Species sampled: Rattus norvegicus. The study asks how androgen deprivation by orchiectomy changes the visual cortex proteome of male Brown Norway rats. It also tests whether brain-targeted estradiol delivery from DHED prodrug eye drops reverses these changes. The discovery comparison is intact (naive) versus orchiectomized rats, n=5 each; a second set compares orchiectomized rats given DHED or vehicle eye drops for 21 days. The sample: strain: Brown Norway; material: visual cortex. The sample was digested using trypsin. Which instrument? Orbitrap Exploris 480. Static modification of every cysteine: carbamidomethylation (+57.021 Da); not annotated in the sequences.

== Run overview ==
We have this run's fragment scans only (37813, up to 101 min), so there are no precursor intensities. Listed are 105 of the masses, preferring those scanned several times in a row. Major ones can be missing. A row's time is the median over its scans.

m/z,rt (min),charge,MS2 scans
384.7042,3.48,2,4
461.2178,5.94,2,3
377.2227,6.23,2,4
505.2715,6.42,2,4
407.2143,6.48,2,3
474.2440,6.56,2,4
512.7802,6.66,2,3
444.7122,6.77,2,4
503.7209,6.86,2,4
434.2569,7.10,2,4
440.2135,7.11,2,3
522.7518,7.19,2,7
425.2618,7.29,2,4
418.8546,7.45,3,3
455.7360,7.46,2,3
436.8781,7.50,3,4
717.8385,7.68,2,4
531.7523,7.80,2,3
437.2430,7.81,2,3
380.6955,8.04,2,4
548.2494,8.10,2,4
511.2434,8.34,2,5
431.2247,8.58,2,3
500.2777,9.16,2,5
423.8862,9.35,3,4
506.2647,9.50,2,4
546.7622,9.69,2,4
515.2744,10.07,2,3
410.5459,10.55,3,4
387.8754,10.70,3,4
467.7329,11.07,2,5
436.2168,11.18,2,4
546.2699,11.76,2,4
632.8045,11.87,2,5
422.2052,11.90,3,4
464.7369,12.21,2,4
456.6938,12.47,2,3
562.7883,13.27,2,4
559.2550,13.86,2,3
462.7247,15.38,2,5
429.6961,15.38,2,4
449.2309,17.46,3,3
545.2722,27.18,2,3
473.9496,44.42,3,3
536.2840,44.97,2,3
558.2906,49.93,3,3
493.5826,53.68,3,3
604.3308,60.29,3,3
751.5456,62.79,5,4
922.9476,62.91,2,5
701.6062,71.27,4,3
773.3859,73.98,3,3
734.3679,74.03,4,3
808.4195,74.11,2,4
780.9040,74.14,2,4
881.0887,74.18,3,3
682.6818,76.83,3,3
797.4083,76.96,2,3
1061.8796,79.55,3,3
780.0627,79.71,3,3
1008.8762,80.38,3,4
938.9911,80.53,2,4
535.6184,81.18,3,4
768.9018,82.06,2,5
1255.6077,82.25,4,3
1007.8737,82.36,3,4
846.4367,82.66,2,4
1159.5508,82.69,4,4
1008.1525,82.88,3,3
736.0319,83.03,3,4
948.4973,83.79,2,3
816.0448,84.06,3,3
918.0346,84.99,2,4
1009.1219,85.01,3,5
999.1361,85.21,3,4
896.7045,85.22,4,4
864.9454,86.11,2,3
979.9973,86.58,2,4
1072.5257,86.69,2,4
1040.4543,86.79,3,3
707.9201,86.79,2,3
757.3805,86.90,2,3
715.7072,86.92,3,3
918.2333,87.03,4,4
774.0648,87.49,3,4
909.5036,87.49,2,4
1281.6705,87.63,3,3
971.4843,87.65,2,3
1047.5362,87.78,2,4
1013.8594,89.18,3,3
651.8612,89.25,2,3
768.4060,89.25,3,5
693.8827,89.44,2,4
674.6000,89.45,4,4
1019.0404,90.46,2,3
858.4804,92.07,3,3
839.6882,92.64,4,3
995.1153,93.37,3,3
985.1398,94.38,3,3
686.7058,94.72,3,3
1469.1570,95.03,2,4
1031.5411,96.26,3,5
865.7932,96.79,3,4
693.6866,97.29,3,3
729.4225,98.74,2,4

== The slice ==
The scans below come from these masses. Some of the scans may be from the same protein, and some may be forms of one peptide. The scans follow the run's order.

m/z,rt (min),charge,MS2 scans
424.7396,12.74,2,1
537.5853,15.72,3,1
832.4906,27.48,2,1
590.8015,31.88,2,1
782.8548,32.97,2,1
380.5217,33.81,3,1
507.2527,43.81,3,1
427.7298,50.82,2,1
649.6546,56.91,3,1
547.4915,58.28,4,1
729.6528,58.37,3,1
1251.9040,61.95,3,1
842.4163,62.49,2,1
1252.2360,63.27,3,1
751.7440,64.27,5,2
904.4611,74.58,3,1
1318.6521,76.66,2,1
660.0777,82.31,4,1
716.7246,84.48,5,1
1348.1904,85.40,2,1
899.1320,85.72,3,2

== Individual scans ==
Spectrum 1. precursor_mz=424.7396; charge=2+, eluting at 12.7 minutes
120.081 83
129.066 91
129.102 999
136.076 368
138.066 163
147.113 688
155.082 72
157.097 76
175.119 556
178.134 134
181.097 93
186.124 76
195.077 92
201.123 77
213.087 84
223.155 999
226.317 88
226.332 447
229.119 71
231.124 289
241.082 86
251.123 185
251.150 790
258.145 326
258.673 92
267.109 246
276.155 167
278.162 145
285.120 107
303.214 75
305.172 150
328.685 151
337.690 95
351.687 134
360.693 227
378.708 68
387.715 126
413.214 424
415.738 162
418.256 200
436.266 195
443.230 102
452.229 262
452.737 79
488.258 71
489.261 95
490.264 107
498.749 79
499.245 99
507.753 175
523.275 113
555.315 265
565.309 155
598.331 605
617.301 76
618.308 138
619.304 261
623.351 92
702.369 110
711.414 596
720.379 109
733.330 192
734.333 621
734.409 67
Peptide call: HLGKHEK, confident, 98%
Fragment assignments:
m/z 147.113: y1
m/z 276.155: y2
m/z 413.214: y3
m/z 598.331: y5
m/z 711.414: y6
m/z 251.150: b2
m/z 436.266: b4
m/z 702.369: b6
m/z 351.687: b6²⁺
m/z 129.102: y1-H2O
m/z 258.145: y2-H2O
m/z 418.256: b4-H2O
m/z 555.315: b5-H2O
m/z 278.162: b5-H2O²⁺
m/z 223.155: a2
m/z 415.738: precursor-H2O²⁺
m/z 186.124: int. GK
m/z 267.109: int. HE

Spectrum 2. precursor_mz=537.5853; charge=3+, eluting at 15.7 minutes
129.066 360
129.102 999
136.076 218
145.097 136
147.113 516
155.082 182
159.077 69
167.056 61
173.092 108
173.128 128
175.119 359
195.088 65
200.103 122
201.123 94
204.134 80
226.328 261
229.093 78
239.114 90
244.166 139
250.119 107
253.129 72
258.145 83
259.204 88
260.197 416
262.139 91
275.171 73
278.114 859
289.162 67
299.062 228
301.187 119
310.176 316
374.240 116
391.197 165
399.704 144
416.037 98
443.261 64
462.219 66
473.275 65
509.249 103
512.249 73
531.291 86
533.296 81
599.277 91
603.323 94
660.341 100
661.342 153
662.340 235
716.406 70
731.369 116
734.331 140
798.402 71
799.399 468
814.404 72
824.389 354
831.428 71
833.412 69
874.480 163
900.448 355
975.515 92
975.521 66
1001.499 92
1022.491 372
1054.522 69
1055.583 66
Peptide call: GAAGGSSTPTPQHGEEK, probable, 90%
Fragment assignments:
m/z 147.113: y1
m/z 462.219: y4
m/z 599.277: y5
m/z 824.389: y7
m/z 1022.491: y9
m/z 129.066: b2
m/z 200.103: b3
m/z 129.102: y1-H2O
m/z 258.145: y2-H2O
m/z 239.114: b4-H2O

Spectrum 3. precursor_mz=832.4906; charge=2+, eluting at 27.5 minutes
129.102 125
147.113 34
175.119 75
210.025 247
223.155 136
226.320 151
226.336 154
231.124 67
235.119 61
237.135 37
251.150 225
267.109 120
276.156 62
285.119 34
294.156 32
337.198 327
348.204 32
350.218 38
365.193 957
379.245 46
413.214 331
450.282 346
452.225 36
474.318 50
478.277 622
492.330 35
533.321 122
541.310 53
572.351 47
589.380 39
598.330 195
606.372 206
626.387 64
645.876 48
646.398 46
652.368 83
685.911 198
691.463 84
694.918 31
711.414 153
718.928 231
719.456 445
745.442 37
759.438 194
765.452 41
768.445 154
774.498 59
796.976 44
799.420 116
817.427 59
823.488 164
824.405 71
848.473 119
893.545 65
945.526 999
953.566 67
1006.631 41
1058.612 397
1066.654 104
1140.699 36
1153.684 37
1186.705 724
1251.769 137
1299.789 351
Compared with scan 1, this peptide measures about 815.50 Da heavier. The peaks in common include that scan's y1, y2, y3, y5 and y6. Shifted by that mass, divided by the ion's charge: scan 1's b2 to 1066.654 (b10 here), b4 to 1251.769 (b12 here), b6²⁺ to 759.438 (b14²⁺ here).
Peptide call: AGVHIKLPHLGKHEK, confident, 99%
Fragment assignments:
m/z 147.113: y1
m/z 276.156: y2
m/z 413.214: y3
m/z 541.310: y4
m/z 598.330: y5
m/z 711.414: y6
m/z 848.473: y7
m/z 945.526: y8
m/z 1058.612: y9
m/z 1186.705: y10
m/z 1299.789: y11
m/z 718.928: y12²⁺
m/z 796.976: y14²⁺
m/z 365.193: b4
m/z 478.277: b5
m/z 606.372: b6
m/z 719.456: b7
m/z 953.566: b9
m/z 1066.654: b10
m/z 1251.769: b12
m/z 626.387: b12²⁺
m/z 694.918: b13²⁺
m/z 759.438: b14²⁺
m/z 129.102: y1-H2O
m/z 685.911: b13-H2O²⁺
m/z 337.198: a4
m/z 450.282: a5
m/z 691.463: a7
m/z 823.488: precursor-H2O²⁺
m/z 223.155: int. HI-CO
m/z 235.119: int. PH
m/z 237.135: int. VH
m/z 251.150: int. HI
m/z 267.109: int. HE
m/z 294.156: int. GVH
m/z 348.204: int. LPH
m/z 350.218: int. VHI
m/z 379.245: int. HIK
m/z 452.225: int. GKHE
m/z 492.330: int. HIKL
m/z 533.321: int. PHLGK

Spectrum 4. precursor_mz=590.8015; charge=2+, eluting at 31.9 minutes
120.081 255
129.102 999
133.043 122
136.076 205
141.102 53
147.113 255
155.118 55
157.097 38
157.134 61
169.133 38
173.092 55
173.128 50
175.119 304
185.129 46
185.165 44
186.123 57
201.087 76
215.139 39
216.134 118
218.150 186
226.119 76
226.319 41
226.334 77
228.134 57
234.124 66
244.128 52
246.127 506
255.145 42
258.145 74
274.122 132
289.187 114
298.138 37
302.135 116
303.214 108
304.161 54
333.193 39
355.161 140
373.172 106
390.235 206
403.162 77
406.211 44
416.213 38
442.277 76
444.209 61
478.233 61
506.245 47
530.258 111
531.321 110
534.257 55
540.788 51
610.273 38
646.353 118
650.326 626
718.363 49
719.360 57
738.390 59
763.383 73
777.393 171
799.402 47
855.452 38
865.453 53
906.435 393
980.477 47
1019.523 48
Peptide call: not identified

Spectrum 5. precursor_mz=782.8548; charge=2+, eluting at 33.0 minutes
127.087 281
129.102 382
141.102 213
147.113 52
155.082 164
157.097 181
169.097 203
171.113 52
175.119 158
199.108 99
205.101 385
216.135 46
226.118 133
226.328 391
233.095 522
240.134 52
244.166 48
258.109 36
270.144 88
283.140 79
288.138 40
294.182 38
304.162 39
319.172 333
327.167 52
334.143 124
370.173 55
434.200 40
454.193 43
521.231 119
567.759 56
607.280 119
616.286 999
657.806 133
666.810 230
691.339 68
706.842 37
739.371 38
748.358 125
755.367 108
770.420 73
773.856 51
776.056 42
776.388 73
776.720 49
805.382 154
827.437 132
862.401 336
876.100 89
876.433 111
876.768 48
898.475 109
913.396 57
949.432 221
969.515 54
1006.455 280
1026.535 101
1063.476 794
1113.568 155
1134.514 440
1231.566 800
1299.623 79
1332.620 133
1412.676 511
Peptide call: TMTPAGGSGGGGLSDSGR, confident, 99%
Fragment assignments:
m/z 175.119: y1
m/z 319.172: y3
m/z 434.200: y4
m/z 521.231: y5
m/z 691.339: y7
m/z 748.358: y8
m/z 805.382: y9
m/z 862.401: y10
m/z 949.432: y11
m/z 1006.455: y12
m/z 1063.476: y13
m/z 1134.514: y14
m/z 567.759: y14²⁺
m/z 1231.566: y15
m/z 1332.620: y16
m/z 666.810: y16²⁺
m/z 233.095: b2
m/z 334.143: b3
m/z 607.280: y15-H2O²⁺
m/z 657.806: y16-H2O²⁺
m/z 205.101: a2
m/z 773.856: precursor-H2O²⁺
m/z 141.102: int. PA-CO
m/z 169.097: int. PA
m/z 171.113: int. GL
m/z 199.108: int. TP
m/z 226.118: int. PAG
m/z 270.144: int. TPA
m/z 283.140: int. PAGG
m/z 327.167: int. TPAG
m/z 370.173: int. PAGGS

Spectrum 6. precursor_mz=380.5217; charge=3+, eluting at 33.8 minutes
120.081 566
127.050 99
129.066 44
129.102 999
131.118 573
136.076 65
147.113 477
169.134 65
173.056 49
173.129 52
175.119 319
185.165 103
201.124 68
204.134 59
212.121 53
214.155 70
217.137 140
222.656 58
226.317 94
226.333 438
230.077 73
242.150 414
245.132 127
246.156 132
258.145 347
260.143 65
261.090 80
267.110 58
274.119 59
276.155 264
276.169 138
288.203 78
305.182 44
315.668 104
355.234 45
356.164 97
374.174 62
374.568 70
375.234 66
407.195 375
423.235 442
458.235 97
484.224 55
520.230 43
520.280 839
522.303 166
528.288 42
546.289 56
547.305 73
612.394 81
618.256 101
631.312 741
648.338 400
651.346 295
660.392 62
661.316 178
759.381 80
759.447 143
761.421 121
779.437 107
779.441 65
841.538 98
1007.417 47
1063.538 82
Peptide call: GGN[Deamidated]MKEVFTR, probable, 95%
Fragment assignments:
m/z 175.119: y1
m/z 276.169: y2
m/z 423.235: y3
m/z 212.121: y3²⁺
m/z 522.303: y4
m/z 651.346: y5
m/z 779.441: y6
m/z 230.077: b3
m/z 618.256: b6
m/z 120.081: Imm-F

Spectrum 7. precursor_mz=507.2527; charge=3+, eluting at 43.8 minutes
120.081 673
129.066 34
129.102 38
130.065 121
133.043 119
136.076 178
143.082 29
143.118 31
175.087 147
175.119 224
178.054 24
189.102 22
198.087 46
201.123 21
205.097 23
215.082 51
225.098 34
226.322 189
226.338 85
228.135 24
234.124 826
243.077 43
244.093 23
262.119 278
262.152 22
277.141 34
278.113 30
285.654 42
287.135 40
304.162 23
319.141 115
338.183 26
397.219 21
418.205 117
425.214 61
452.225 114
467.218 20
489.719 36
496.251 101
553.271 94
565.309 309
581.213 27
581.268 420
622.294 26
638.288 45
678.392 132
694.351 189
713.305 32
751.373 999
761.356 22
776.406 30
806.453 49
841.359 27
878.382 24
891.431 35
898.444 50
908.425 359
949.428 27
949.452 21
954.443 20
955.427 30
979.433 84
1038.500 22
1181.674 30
Peptide call: HSSLAGCQIINYR isolated at M+1, probable, 90%
Fragment assignments:
m/z 175.119: y1
m/z 338.183: y2
m/z 452.225: y3
m/z 565.309: y4
m/z 678.392: y5
m/z 806.453: y6
m/z 225.098: b2
m/z 425.214: b4
m/z 496.251: b5
m/z 553.271: b6
m/z 277.141: b6²⁺
m/z 713.305: b7
m/z 841.359: b8
m/z 954.443: b9
m/z 949.452: y7-NH3
m/z 397.219: a4
m/z 133.043: Imm-C(cam)
m/z 136.076: Imm-Y
Likely also present: NFGLYNER (2+), giving b2 262.119, y2 304.162, b3 319.141, y3 418.205, y4 581.268, y5 694.351, y6 751.373, y7 898.444

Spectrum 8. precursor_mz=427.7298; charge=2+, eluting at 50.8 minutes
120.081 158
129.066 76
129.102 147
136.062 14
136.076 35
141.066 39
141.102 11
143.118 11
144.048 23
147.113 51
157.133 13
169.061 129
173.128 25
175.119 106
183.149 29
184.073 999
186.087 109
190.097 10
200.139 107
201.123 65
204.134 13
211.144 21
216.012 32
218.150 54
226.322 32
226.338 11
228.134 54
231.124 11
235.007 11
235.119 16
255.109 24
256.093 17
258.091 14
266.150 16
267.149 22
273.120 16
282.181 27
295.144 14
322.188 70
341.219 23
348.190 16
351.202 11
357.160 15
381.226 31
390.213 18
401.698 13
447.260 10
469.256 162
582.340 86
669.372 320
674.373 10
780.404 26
Peptide call: GQSLFFR, confident, 99%
Fragment assignments:
m/z 175.119: y1
m/z 322.188: y2
m/z 469.256: y3
m/z 582.340: y4
m/z 669.372: y5
m/z 186.087: b2
m/z 273.120: b3
m/z 780.404: y6-NH3
m/z 390.213: y6-H2O²⁺
m/z 169.061: b2-NH3
m/z 255.109: b3-H2O
m/z 256.093: b3-NH3
m/z 348.190: int. SLF
m/z 120.081: Imm-F

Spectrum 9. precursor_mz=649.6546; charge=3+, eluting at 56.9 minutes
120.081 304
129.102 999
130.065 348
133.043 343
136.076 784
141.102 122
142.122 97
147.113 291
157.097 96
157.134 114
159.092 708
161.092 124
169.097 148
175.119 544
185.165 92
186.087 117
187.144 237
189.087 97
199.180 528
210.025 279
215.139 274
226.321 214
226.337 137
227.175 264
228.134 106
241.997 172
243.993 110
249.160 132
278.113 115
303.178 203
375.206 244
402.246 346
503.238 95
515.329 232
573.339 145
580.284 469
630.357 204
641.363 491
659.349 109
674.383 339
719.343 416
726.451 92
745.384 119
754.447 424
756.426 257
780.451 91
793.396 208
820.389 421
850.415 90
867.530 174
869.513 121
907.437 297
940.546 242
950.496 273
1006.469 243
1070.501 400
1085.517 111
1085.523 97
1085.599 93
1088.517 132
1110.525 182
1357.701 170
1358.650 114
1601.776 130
Peptide call: LTMGSVGGGVTHAQEFPMK, probable, 90%
Fragment assignments:
m/z 147.113: y1
m/z 375.206: y3
m/z 850.415: y7
m/z 1088.517: y9
m/z 1358.650: y13
m/z 1601.776: y16
m/z 215.139: b2
m/z 129.102: y1-H2O
m/z 1070.501: y9-H2O
m/z 187.144: a2
m/z 120.081: Imm-F
Likely also present: LREIELLCQEHGQENDDLVQR (4+), giving y1 175.119, y2 303.178, y3 402.246, y4 515.329, y5 630.357, b5 641.363, y6 745.384, b6 754.447, b7 867.530

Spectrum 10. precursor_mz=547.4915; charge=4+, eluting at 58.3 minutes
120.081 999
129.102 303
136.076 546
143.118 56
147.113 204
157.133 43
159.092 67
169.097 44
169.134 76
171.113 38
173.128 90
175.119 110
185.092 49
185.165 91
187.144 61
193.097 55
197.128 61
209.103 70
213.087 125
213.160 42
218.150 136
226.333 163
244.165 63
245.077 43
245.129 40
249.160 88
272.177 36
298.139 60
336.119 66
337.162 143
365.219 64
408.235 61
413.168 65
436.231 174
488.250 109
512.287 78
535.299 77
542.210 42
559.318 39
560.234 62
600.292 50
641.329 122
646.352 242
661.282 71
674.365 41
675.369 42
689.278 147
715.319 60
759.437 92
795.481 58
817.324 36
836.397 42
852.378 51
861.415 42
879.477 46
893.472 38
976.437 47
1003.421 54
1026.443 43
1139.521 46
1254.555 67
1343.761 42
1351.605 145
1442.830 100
Peptide call: FPAEDEFPDLSSHN[Deamidated]NHMAK, probable, 95%
Fragment assignments:
m/z 147.113: y1
m/z 218.150: y2
m/z 600.292: y5
m/z 715.319: y6
m/z 852.378: y7
m/z 1026.443: y9
m/z 1139.521: y10
m/z 1254.555: y11
m/z 1351.605: y12
m/z 245.129: b2
m/z 560.234: b5
m/z 689.278: b6
m/z 129.102: y1-H2O
m/z 661.282: a6
m/z 298.139: int. PAE
m/z 413.168: int. PAED
m/z 542.210: int. PAEDE
m/z 120.081: Imm-F

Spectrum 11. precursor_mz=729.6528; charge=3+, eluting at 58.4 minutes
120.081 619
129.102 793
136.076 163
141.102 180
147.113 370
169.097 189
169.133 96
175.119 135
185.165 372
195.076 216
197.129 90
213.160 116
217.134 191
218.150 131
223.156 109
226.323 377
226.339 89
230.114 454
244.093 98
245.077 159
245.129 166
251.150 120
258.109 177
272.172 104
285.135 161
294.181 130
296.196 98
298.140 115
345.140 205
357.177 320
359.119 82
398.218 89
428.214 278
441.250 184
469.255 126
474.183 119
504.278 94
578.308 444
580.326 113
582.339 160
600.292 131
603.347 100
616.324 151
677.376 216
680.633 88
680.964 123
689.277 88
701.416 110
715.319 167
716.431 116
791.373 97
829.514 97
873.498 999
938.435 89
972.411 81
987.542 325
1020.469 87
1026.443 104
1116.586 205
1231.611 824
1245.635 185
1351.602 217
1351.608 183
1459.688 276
Same neutral mass as scan 10, at another charge and at about the same time. The peaks in common include that scan's b2, b6, y1, y2, y5, y6, y9 and y12.
Peptide call: FPAEDEFPDLSSHN[Deamidated]NHMAK, probable, 85%
Fragment assignments:
m/z 147.113: y1
m/z 218.150: y2
m/z 600.292: y5
m/z 715.319: y6
m/z 1026.443: y9
m/z 1351.608: y12
m/z 680.633: y18³⁺
m/z 245.129: b2
m/z 689.277: b6
m/z 129.102: y1-H2O
m/z 217.134: a2
m/z 120.081: Imm-F
m/z 680.964: y18³⁺+i

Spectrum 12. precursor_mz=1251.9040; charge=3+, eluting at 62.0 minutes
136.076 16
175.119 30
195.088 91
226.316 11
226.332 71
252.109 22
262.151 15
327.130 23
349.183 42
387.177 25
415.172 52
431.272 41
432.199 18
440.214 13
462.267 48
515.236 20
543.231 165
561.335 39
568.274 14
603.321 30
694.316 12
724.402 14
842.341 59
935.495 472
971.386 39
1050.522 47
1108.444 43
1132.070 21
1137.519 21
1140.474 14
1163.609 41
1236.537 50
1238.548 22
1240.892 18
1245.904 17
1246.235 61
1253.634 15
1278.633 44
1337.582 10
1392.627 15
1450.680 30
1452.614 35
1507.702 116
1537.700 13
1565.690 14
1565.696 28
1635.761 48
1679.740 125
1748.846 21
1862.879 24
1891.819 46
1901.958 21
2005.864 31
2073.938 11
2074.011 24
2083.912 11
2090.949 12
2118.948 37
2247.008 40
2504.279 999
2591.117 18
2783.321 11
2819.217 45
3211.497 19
Peptide call: HGGYQPSDEHKTDLNPDNLQGGDDLDPNYVLSSR, confident, 99%
Fragment assignments:
m/z 175.119: y1
m/z 262.151: y2
m/z 349.183: y3
m/z 462.267: y4
m/z 561.335: y5
m/z 724.402: y6
m/z 935.495: y8
m/z 1050.522: y9
m/z 1163.609: y10
m/z 1278.633: y11
m/z 1450.680: y13
m/z 1507.702: y14
m/z 1635.761: y15
m/z 1748.846: y16
m/z 1862.879: y17
m/z 2783.321: y25
m/z 3211.497: y29
m/z 195.088: b2
m/z 252.109: b3
m/z 415.172: b4
m/z 543.231: b5
m/z 842.341: b8
m/z 971.386: b9
m/z 1108.444: b10
m/z 1236.537: b11
m/z 1337.582: b12
m/z 1452.614: b13
m/z 1565.696: b14
m/z 1679.740: b15
m/z 1891.819: b17
m/z 2005.864: b18
m/z 2118.948: b19
m/z 2247.008: b20
m/z 1238.548: b23²⁺
m/z 2591.117: b24
m/z 2819.217: b26
m/z 387.177: a4
m/z 515.236: a5
m/z 1537.700: a14
m/z 2090.949: a19
m/z 1245.904: precursor-H2O³⁺
m/z 1246.235: precursor-NH3³⁺
m/z 327.130: int. NPD
m/z 440.214: int. DLNP
m/z 568.274: int. PDNLQ
m/z 694.316: int. PSDEHK
m/z 136.076: Imm-Y
Likely also present: AAVPSGASTGIYEALELRDGDKQR (2+), giving y3 431.272, y5 603.321, b19 1901.958, b21 2074.011

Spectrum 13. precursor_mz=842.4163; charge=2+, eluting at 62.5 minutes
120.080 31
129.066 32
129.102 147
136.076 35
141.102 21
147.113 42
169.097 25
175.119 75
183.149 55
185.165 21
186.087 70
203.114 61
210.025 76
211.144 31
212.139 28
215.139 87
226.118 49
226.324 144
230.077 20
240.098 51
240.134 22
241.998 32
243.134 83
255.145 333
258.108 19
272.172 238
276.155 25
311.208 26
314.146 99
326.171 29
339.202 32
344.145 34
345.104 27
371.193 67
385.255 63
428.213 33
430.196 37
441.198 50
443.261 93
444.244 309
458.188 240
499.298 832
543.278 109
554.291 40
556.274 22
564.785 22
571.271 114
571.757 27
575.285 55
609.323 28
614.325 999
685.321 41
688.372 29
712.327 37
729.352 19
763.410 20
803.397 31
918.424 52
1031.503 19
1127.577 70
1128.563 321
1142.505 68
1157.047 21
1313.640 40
Peptide call: LEQGQPIDDLMPAQ[Deamidated]K, confident, 99%
Fragment assignments:
m/z 147.113: y1
m/z 276.155: y2
m/z 444.244: y4
m/z 575.285: y5
m/z 688.372: y6
m/z 803.397: y7
m/z 918.424: y8
m/z 1031.503: y9
m/z 1128.563: y10
m/z 564.785: y10²⁺
m/z 1313.640: y12
m/z 243.134: b2
m/z 371.193: b3
m/z 428.213: b4
m/z 556.274: b5
m/z 129.102: y1-H2O
m/z 215.139: a2
m/z 314.146: int. QGQ
m/z 326.171: int. PID
m/z 339.202: int. QPI
m/z 344.145: int. IDD
m/z 441.198: int. PIDD
m/z 685.321: int. PIDDLM

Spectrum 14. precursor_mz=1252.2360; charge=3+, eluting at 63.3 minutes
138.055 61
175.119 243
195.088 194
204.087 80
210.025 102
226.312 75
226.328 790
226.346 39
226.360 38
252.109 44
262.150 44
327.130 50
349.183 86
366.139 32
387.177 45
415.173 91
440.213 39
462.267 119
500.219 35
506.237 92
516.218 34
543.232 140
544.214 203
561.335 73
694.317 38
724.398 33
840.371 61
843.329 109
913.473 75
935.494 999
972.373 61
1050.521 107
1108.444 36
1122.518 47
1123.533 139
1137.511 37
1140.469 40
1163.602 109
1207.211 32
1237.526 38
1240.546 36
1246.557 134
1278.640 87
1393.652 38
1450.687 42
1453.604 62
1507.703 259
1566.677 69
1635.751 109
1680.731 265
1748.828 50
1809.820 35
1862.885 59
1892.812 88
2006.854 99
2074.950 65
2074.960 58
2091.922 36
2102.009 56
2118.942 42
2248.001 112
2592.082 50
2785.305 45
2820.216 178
Relative to scan 12, the neutral mass is about 1.00 Da heavier. Shared peaks include scan 12's y9, y10, y11, y13, y14, y15, y16 and y17. Moved by the same mass: that scan's b5 to 544.214, b8 to 843.329, b9 to 972.373, b11 to 1237.526, b13 to 1453.604.
Peptide call: HGGYQ[Deamidated]PSDEHKTDLNPDNLQGGDDLDPNYVLSSR, probable, 90%
Fragment assignments:
m/z 175.119: y1
m/z 262.150: y2
m/z 349.183: y3
m/z 462.267: y4
m/z 561.335: y5
m/z 724.398: y6
m/z 935.494: y8
m/z 1050.521: y9
m/z 1163.602: y10
m/z 1278.640: y11
m/z 1393.652: y12
m/z 1450.687: y13
m/z 1507.703: y14
m/z 1635.751: y15
m/z 1748.828: y16
m/z 1862.885: y17
m/z 2074.960: y19
m/z 195.088: b2
m/z 252.109: b3
m/z 415.173: b4
m/z 544.214: b5
m/z 843.329: b8
m/z 972.373: b9
m/z 1237.526: b11
m/z 1453.604: b13
m/z 1566.677: b14
m/z 1680.731: b15
m/z 1892.812: b17
m/z 2006.854: b18
m/z 2248.001: b20
m/z 2592.082: b24
m/z 2820.216: b26
m/z 387.177: a4
m/z 516.218: a5
m/z 1246.557: precursor-NH3³⁺
m/z 327.130: int. NPD
m/z 440.213: int. DLNP
m/z 694.317: int. PSDEHK

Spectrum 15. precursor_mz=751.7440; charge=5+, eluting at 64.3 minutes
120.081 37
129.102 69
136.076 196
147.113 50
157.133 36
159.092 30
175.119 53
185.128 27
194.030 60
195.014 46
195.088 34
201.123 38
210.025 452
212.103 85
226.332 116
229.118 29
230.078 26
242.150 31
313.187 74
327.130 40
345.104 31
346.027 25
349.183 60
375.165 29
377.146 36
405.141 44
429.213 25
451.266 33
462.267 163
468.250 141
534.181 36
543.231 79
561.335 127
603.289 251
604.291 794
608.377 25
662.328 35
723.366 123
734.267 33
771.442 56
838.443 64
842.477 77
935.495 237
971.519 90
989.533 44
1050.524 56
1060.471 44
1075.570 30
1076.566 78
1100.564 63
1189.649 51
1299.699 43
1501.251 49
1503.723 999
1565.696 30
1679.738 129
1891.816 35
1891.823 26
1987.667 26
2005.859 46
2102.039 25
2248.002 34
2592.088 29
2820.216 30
Same neutral mass as scan 14, at another charge. A modification may sit on another residue here, which would move the fragments between the two sites. Recurring here: scan 14's b24, b26, y1, y3, y4, y5, y8 and y9.
Peptide call: HGGYQPSDEHKTDLNPDN[Deamidated]LQGGDDLDPNYVLSSR, likely, 70%; or HGGYQPSDEHKTDLNPDNLQ[Deamidated]GGDDLDPNYVLSSR, unlikely, 10%
These differ only in where the modification sits.
Fragment assignments, assuming the first:
m/z 175.119: y1
m/z 349.183: y3
m/z 462.267: y4
m/z 561.335: y5
m/z 838.443: y7
m/z 935.495: y8
m/z 468.250: y8²⁺
m/z 1050.524: y9
m/z 195.088: b2
m/z 543.231: b5
m/z 1565.696: b14
m/z 1679.738: b15
m/z 1891.823: b17
m/z 1060.471: b19²⁺
m/z 2248.002: b20
m/z 2592.088: b24
m/z 2820.216: b26
m/z 230.078: int. GGD
m/z 327.130: int. NPD
m/z 345.104: int. GGDD
m/z 375.165: int. PNY
m/z 136.076: Imm-Y

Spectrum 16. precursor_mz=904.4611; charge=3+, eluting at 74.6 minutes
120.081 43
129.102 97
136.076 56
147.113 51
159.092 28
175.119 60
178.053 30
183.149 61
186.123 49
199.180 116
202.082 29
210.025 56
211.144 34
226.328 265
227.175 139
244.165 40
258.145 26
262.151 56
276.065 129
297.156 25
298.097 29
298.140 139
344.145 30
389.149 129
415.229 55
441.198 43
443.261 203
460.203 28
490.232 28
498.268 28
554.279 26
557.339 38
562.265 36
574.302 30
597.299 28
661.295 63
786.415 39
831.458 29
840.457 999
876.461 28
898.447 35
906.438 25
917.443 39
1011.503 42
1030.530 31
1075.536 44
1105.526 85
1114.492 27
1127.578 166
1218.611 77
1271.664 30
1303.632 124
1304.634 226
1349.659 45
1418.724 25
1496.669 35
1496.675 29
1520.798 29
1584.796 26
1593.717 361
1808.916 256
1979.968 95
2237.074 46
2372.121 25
Peptide call: LLIEM[Oxidation]EQRLEQGQPIDDLMPAQK, probable, 90%
Fragment assignments:
m/z 147.113: y1
m/z 443.261: y4
m/z 574.302: y5
m/z 917.443: y8
m/z 1030.530: y9
m/z 1127.578: y10
m/z 2372.121: y20
m/z 227.175: b2
m/z 1271.664: b10
m/z 1584.796: b13
m/z 129.102: y1-H2O
m/z 258.145: y2-NH3
m/z 1520.798: b13-CH4SO
m/z 199.180: a2

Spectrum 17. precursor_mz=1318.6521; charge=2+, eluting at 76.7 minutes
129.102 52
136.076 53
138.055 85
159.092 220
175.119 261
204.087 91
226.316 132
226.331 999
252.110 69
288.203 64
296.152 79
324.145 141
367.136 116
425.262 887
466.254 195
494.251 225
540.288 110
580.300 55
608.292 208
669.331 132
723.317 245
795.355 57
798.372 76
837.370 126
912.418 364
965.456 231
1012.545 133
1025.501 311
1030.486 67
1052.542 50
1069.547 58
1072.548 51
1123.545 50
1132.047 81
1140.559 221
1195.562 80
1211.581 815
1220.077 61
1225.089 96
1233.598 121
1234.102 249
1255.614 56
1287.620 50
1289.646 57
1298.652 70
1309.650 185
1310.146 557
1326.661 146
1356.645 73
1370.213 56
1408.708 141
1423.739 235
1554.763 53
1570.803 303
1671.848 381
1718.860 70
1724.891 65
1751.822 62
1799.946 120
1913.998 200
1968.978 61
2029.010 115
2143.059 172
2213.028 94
Peptide call: GIWHNDNKTFLVWINEEDHLR, confident, 99%
Fragment assignments:
m/z 175.119: y1
m/z 288.203: y2
m/z 425.262: y3
m/z 540.288: y4
m/z 669.331: y5
m/z 798.372: y6
m/z 912.418: y7
m/z 1025.501: y8
m/z 1211.581: y9
m/z 1423.739: y11
m/z 1570.803: y12
m/z 1671.848: y13
m/z 1799.946: y14
m/z 1913.998: y15
m/z 2029.010: y16
m/z 2143.059: y17
m/z 1140.559: y18²⁺
m/z 1233.598: y19²⁺
m/z 494.251: b4
m/z 608.292: b5
m/z 723.317: b6
m/z 837.370: b7
m/z 965.456: b8
m/z 1326.661: b11
m/z 1724.891: b14
m/z 1132.047: y18-NH3²⁺
m/z 1225.089: y19-NH3²⁺
m/z 1195.562: b10-H2O
m/z 1408.708: b12-NH3
m/z 466.254: a4
m/z 580.300: a5
m/z 1309.650: precursor-H2O²⁺
m/z 1310.146: precursor-NH3²⁺
m/z 252.110: int. HN
m/z 296.152: int. WH-CO
m/z 324.145: int. WH
m/z 367.136: int. HND
m/z 159.092: Imm-W
m/z 1234.102: y19²⁺+i

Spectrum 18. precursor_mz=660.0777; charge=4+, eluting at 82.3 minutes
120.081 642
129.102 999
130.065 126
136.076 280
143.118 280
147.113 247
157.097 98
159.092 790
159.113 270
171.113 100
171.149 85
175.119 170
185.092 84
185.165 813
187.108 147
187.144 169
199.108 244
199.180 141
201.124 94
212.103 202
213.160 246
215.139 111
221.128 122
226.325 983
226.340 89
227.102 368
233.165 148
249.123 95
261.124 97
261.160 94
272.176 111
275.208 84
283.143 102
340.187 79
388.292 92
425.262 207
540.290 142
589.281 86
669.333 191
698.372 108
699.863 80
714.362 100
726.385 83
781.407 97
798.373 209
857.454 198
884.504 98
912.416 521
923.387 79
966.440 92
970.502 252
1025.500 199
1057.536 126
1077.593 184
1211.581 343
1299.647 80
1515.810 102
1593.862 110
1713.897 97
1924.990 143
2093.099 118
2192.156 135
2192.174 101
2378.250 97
Peptide call: GIWHNDN[Deamidated]KTFLVWINEEDHLR, possible, 45%; or GIWHN[Deamidated]DNKTFLVWINEEDHLR, possible, 45%
These differ only in where the modification sits.
Fragment assignments, assuming the first:
m/z 175.119: y1
m/z 425.262: y3
m/z 540.290: y4
m/z 669.333: y5
m/z 798.373: y6
m/z 912.416: y7
m/z 1025.500: y8
m/z 1211.581: y9
m/z 171.113: b2
m/z 966.440: b8
m/z 143.118: a2
m/z 120.081: Imm-F
m/z 159.092: Imm-W

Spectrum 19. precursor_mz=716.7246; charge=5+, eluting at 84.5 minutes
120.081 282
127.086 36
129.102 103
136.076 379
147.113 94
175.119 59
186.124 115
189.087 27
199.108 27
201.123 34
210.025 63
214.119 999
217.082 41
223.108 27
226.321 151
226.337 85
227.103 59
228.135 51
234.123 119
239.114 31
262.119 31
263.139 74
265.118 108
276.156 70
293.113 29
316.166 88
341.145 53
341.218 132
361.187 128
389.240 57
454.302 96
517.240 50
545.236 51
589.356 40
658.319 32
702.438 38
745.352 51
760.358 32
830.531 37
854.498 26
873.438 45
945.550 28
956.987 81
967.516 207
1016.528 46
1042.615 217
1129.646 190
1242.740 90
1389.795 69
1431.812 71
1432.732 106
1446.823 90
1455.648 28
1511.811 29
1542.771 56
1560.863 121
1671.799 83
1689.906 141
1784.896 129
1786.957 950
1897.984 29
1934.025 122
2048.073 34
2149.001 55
Peptide call: no reliable match
Several fragments fit a peptide of similar m/z: VNFPENGFLSPDKLSLLEK (3+), giving y1 147.113, b2 214.119, y2 276.156, b3 361.187, y3 389.240, y5 589.356, y6 702.438, y7 830.531, y9 1042.615, y10 1129.646, y12 1389.795, y13 1446.823, y14 1560.863, y15 1689.906, y16 1786.957, y17 1934.025, y18 2048.073

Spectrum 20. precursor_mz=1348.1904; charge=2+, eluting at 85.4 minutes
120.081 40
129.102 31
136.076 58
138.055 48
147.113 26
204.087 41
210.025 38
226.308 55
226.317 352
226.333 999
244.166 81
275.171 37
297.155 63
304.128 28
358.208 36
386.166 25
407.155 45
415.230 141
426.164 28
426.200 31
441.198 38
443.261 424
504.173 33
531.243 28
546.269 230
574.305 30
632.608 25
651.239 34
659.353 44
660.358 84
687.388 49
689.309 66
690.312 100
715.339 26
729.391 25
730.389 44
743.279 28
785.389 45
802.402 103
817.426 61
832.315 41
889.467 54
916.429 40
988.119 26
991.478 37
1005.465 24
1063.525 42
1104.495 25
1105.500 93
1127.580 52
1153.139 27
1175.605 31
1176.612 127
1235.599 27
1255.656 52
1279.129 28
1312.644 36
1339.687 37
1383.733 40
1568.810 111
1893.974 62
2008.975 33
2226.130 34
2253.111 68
Compared with scan 16, this peptide measures about 16.00 Da lighter. Recurring here: scan 16's y1, y4, y5 and y10. Shifted by that mass: scan 16's b10 to 1255.656, b13 to 1568.810.
Peptide call: LLIEMEQRLEQGQPIDDLMPAQK, confident, 99%
Fragment assignments:
m/z 147.113: y1
m/z 275.171: y2
m/z 443.261: y4
m/z 574.305: y5
m/z 687.388: y6
m/z 802.402: y7
m/z 1127.580: y10
m/z 1312.644: y12
m/z 785.389: y14²⁺
m/z 729.391: b6
m/z 1255.656: b10
m/z 1383.733: b11
m/z 1568.810: b13
m/z 1893.974: b16
m/z 2008.975: b17
m/z 2253.111: b19
m/z 1175.605: b20²⁺
m/z 129.102: y1-H2O
m/z 1339.687: precursor-NH3²⁺
m/z 297.155: int. PAQ
m/z 441.198: int. PIDD

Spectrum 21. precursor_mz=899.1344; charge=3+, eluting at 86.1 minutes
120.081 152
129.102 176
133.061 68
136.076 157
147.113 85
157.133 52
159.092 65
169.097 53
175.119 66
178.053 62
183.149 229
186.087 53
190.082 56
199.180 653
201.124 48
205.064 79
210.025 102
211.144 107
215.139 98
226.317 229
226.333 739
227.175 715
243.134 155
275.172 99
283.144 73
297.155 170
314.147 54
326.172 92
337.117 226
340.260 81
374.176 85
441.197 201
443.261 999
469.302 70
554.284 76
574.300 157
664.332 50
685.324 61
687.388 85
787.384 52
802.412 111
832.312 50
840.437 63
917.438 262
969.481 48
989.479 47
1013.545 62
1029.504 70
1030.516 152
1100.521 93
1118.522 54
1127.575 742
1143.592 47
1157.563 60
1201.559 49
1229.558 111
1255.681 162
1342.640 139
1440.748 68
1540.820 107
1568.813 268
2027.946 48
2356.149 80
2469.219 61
The same neutral mass as scan 20, at another charge. The peaks in common include that scan's b13, y1, y2, y4, y5, y6, y7 and y10.
Peptide call: LLIEMEQRLEQGQPIDDLMPAQK, confident, 99%
Fragment assignments:
m/z 147.113: y1
m/z 275.172: y2
m/z 443.261: y4
m/z 574.300: y5
m/z 687.388: y6
m/z 802.412: y7
m/z 917.438: y8
m/z 1030.516: y9
m/z 1127.575: y10
m/z 2356.149: y20
m/z 2469.219: y21
m/z 227.175: b2
m/z 340.260: b3
m/z 469.302: b4
m/z 1013.545: b8
m/z 1255.681: b10
m/z 1440.748: b12
m/z 1568.813: b13
m/z 129.102: y1-H2O
m/z 199.180: a2
m/z 1540.820: a13
m/z 169.097: int. PA
m/z 183.149: int. PI-CO
m/z 186.087: int. QG
m/z 211.144: int. PI
m/z 215.139: int. IE-CO
m/z 243.134: int. IE
m/z 297.155: int. PAQ
m/z 314.147: int. QGQ
m/z 326.172: int. PID
m/z 374.176: int. IEM
m/z 441.197: int. PIDD
m/z 554.284: int. PIDDL
m/z 685.324: int. PIDDLM

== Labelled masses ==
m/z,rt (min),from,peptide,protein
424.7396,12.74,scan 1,HLGKHEK,Ckb
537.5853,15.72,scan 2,GAAGGSSTPTPQHGEEK,a variant or close relative of Lzts3
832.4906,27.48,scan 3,AGVHIKLPHLGKHEK,Ckb
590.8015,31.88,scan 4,unknown,-
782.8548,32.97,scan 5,TMTPAGGSGGGGLSDSGR,Lzts3
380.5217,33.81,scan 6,GGN[Deamidated]MKEVFTR,Ckb
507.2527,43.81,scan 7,HSSLAGCQIINYR isolated at M+1,Cltc
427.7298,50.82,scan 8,GQSLFFR,Abhd14b
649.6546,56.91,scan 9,LTMGSVGGGVTHAQEFPMK,Lzts3
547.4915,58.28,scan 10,FPAEDEFPDLSSHN[Deamidated]NHMAK,Ckb
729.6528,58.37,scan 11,FPAEDEFPDLSSHN[Deamidated]NHMAK,Ckb
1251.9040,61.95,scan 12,HGGYQPSDEHKTDLNPDNLQGGDDLDPNYVLSSR,Ckb
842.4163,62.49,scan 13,LEQGQPIDDLMPAQ[Deamidated]K,Ckb
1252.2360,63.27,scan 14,HGGYQ[Deamidated]PSDEHKTDLNPDNLQGGDDLDPNYVLSSR,Ckb
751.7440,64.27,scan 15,HGGYQPSDEHKTDLNPDN[Deamidated]LQGGDDLDPNYVLSSR (uncertain),"Ckb, if the peptide is right"
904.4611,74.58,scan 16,LLIEM[Oxidation]EQRLEQGQPIDDLMPAQK,Ckb
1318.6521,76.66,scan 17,GIWHNDNKTFLVWINEEDHLR,Ckb
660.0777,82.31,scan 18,GIWHNDN[Deamidated]KTFLVWINEEDHLR (site uncertain),Ckb
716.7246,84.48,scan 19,unknown,-
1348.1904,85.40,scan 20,LLIEMEQRLEQGQPIDDLMPAQK,Ckb
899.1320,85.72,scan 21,LLIEMEQRLEQGQPIDDLMPAQK,Ckb

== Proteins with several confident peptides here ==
- Scans 1, 3, 6, 10, 11, 12, 13, 14, 16, 17, 18, 20 and 21: 8 peptides of Creatine kinase B-type (Ckb, P07335). These scans cover residues 14-32, 97-130, 216-236, 243-252, 293-307 and 359-381 of its 381 residues. Scan 15 may belong here too.
- Scans 2, 5 and 9: 3 peptides of Leucine zipper putative tumor suppressor 3 (Lzts3, Q8K1Q4) or of its close relatives.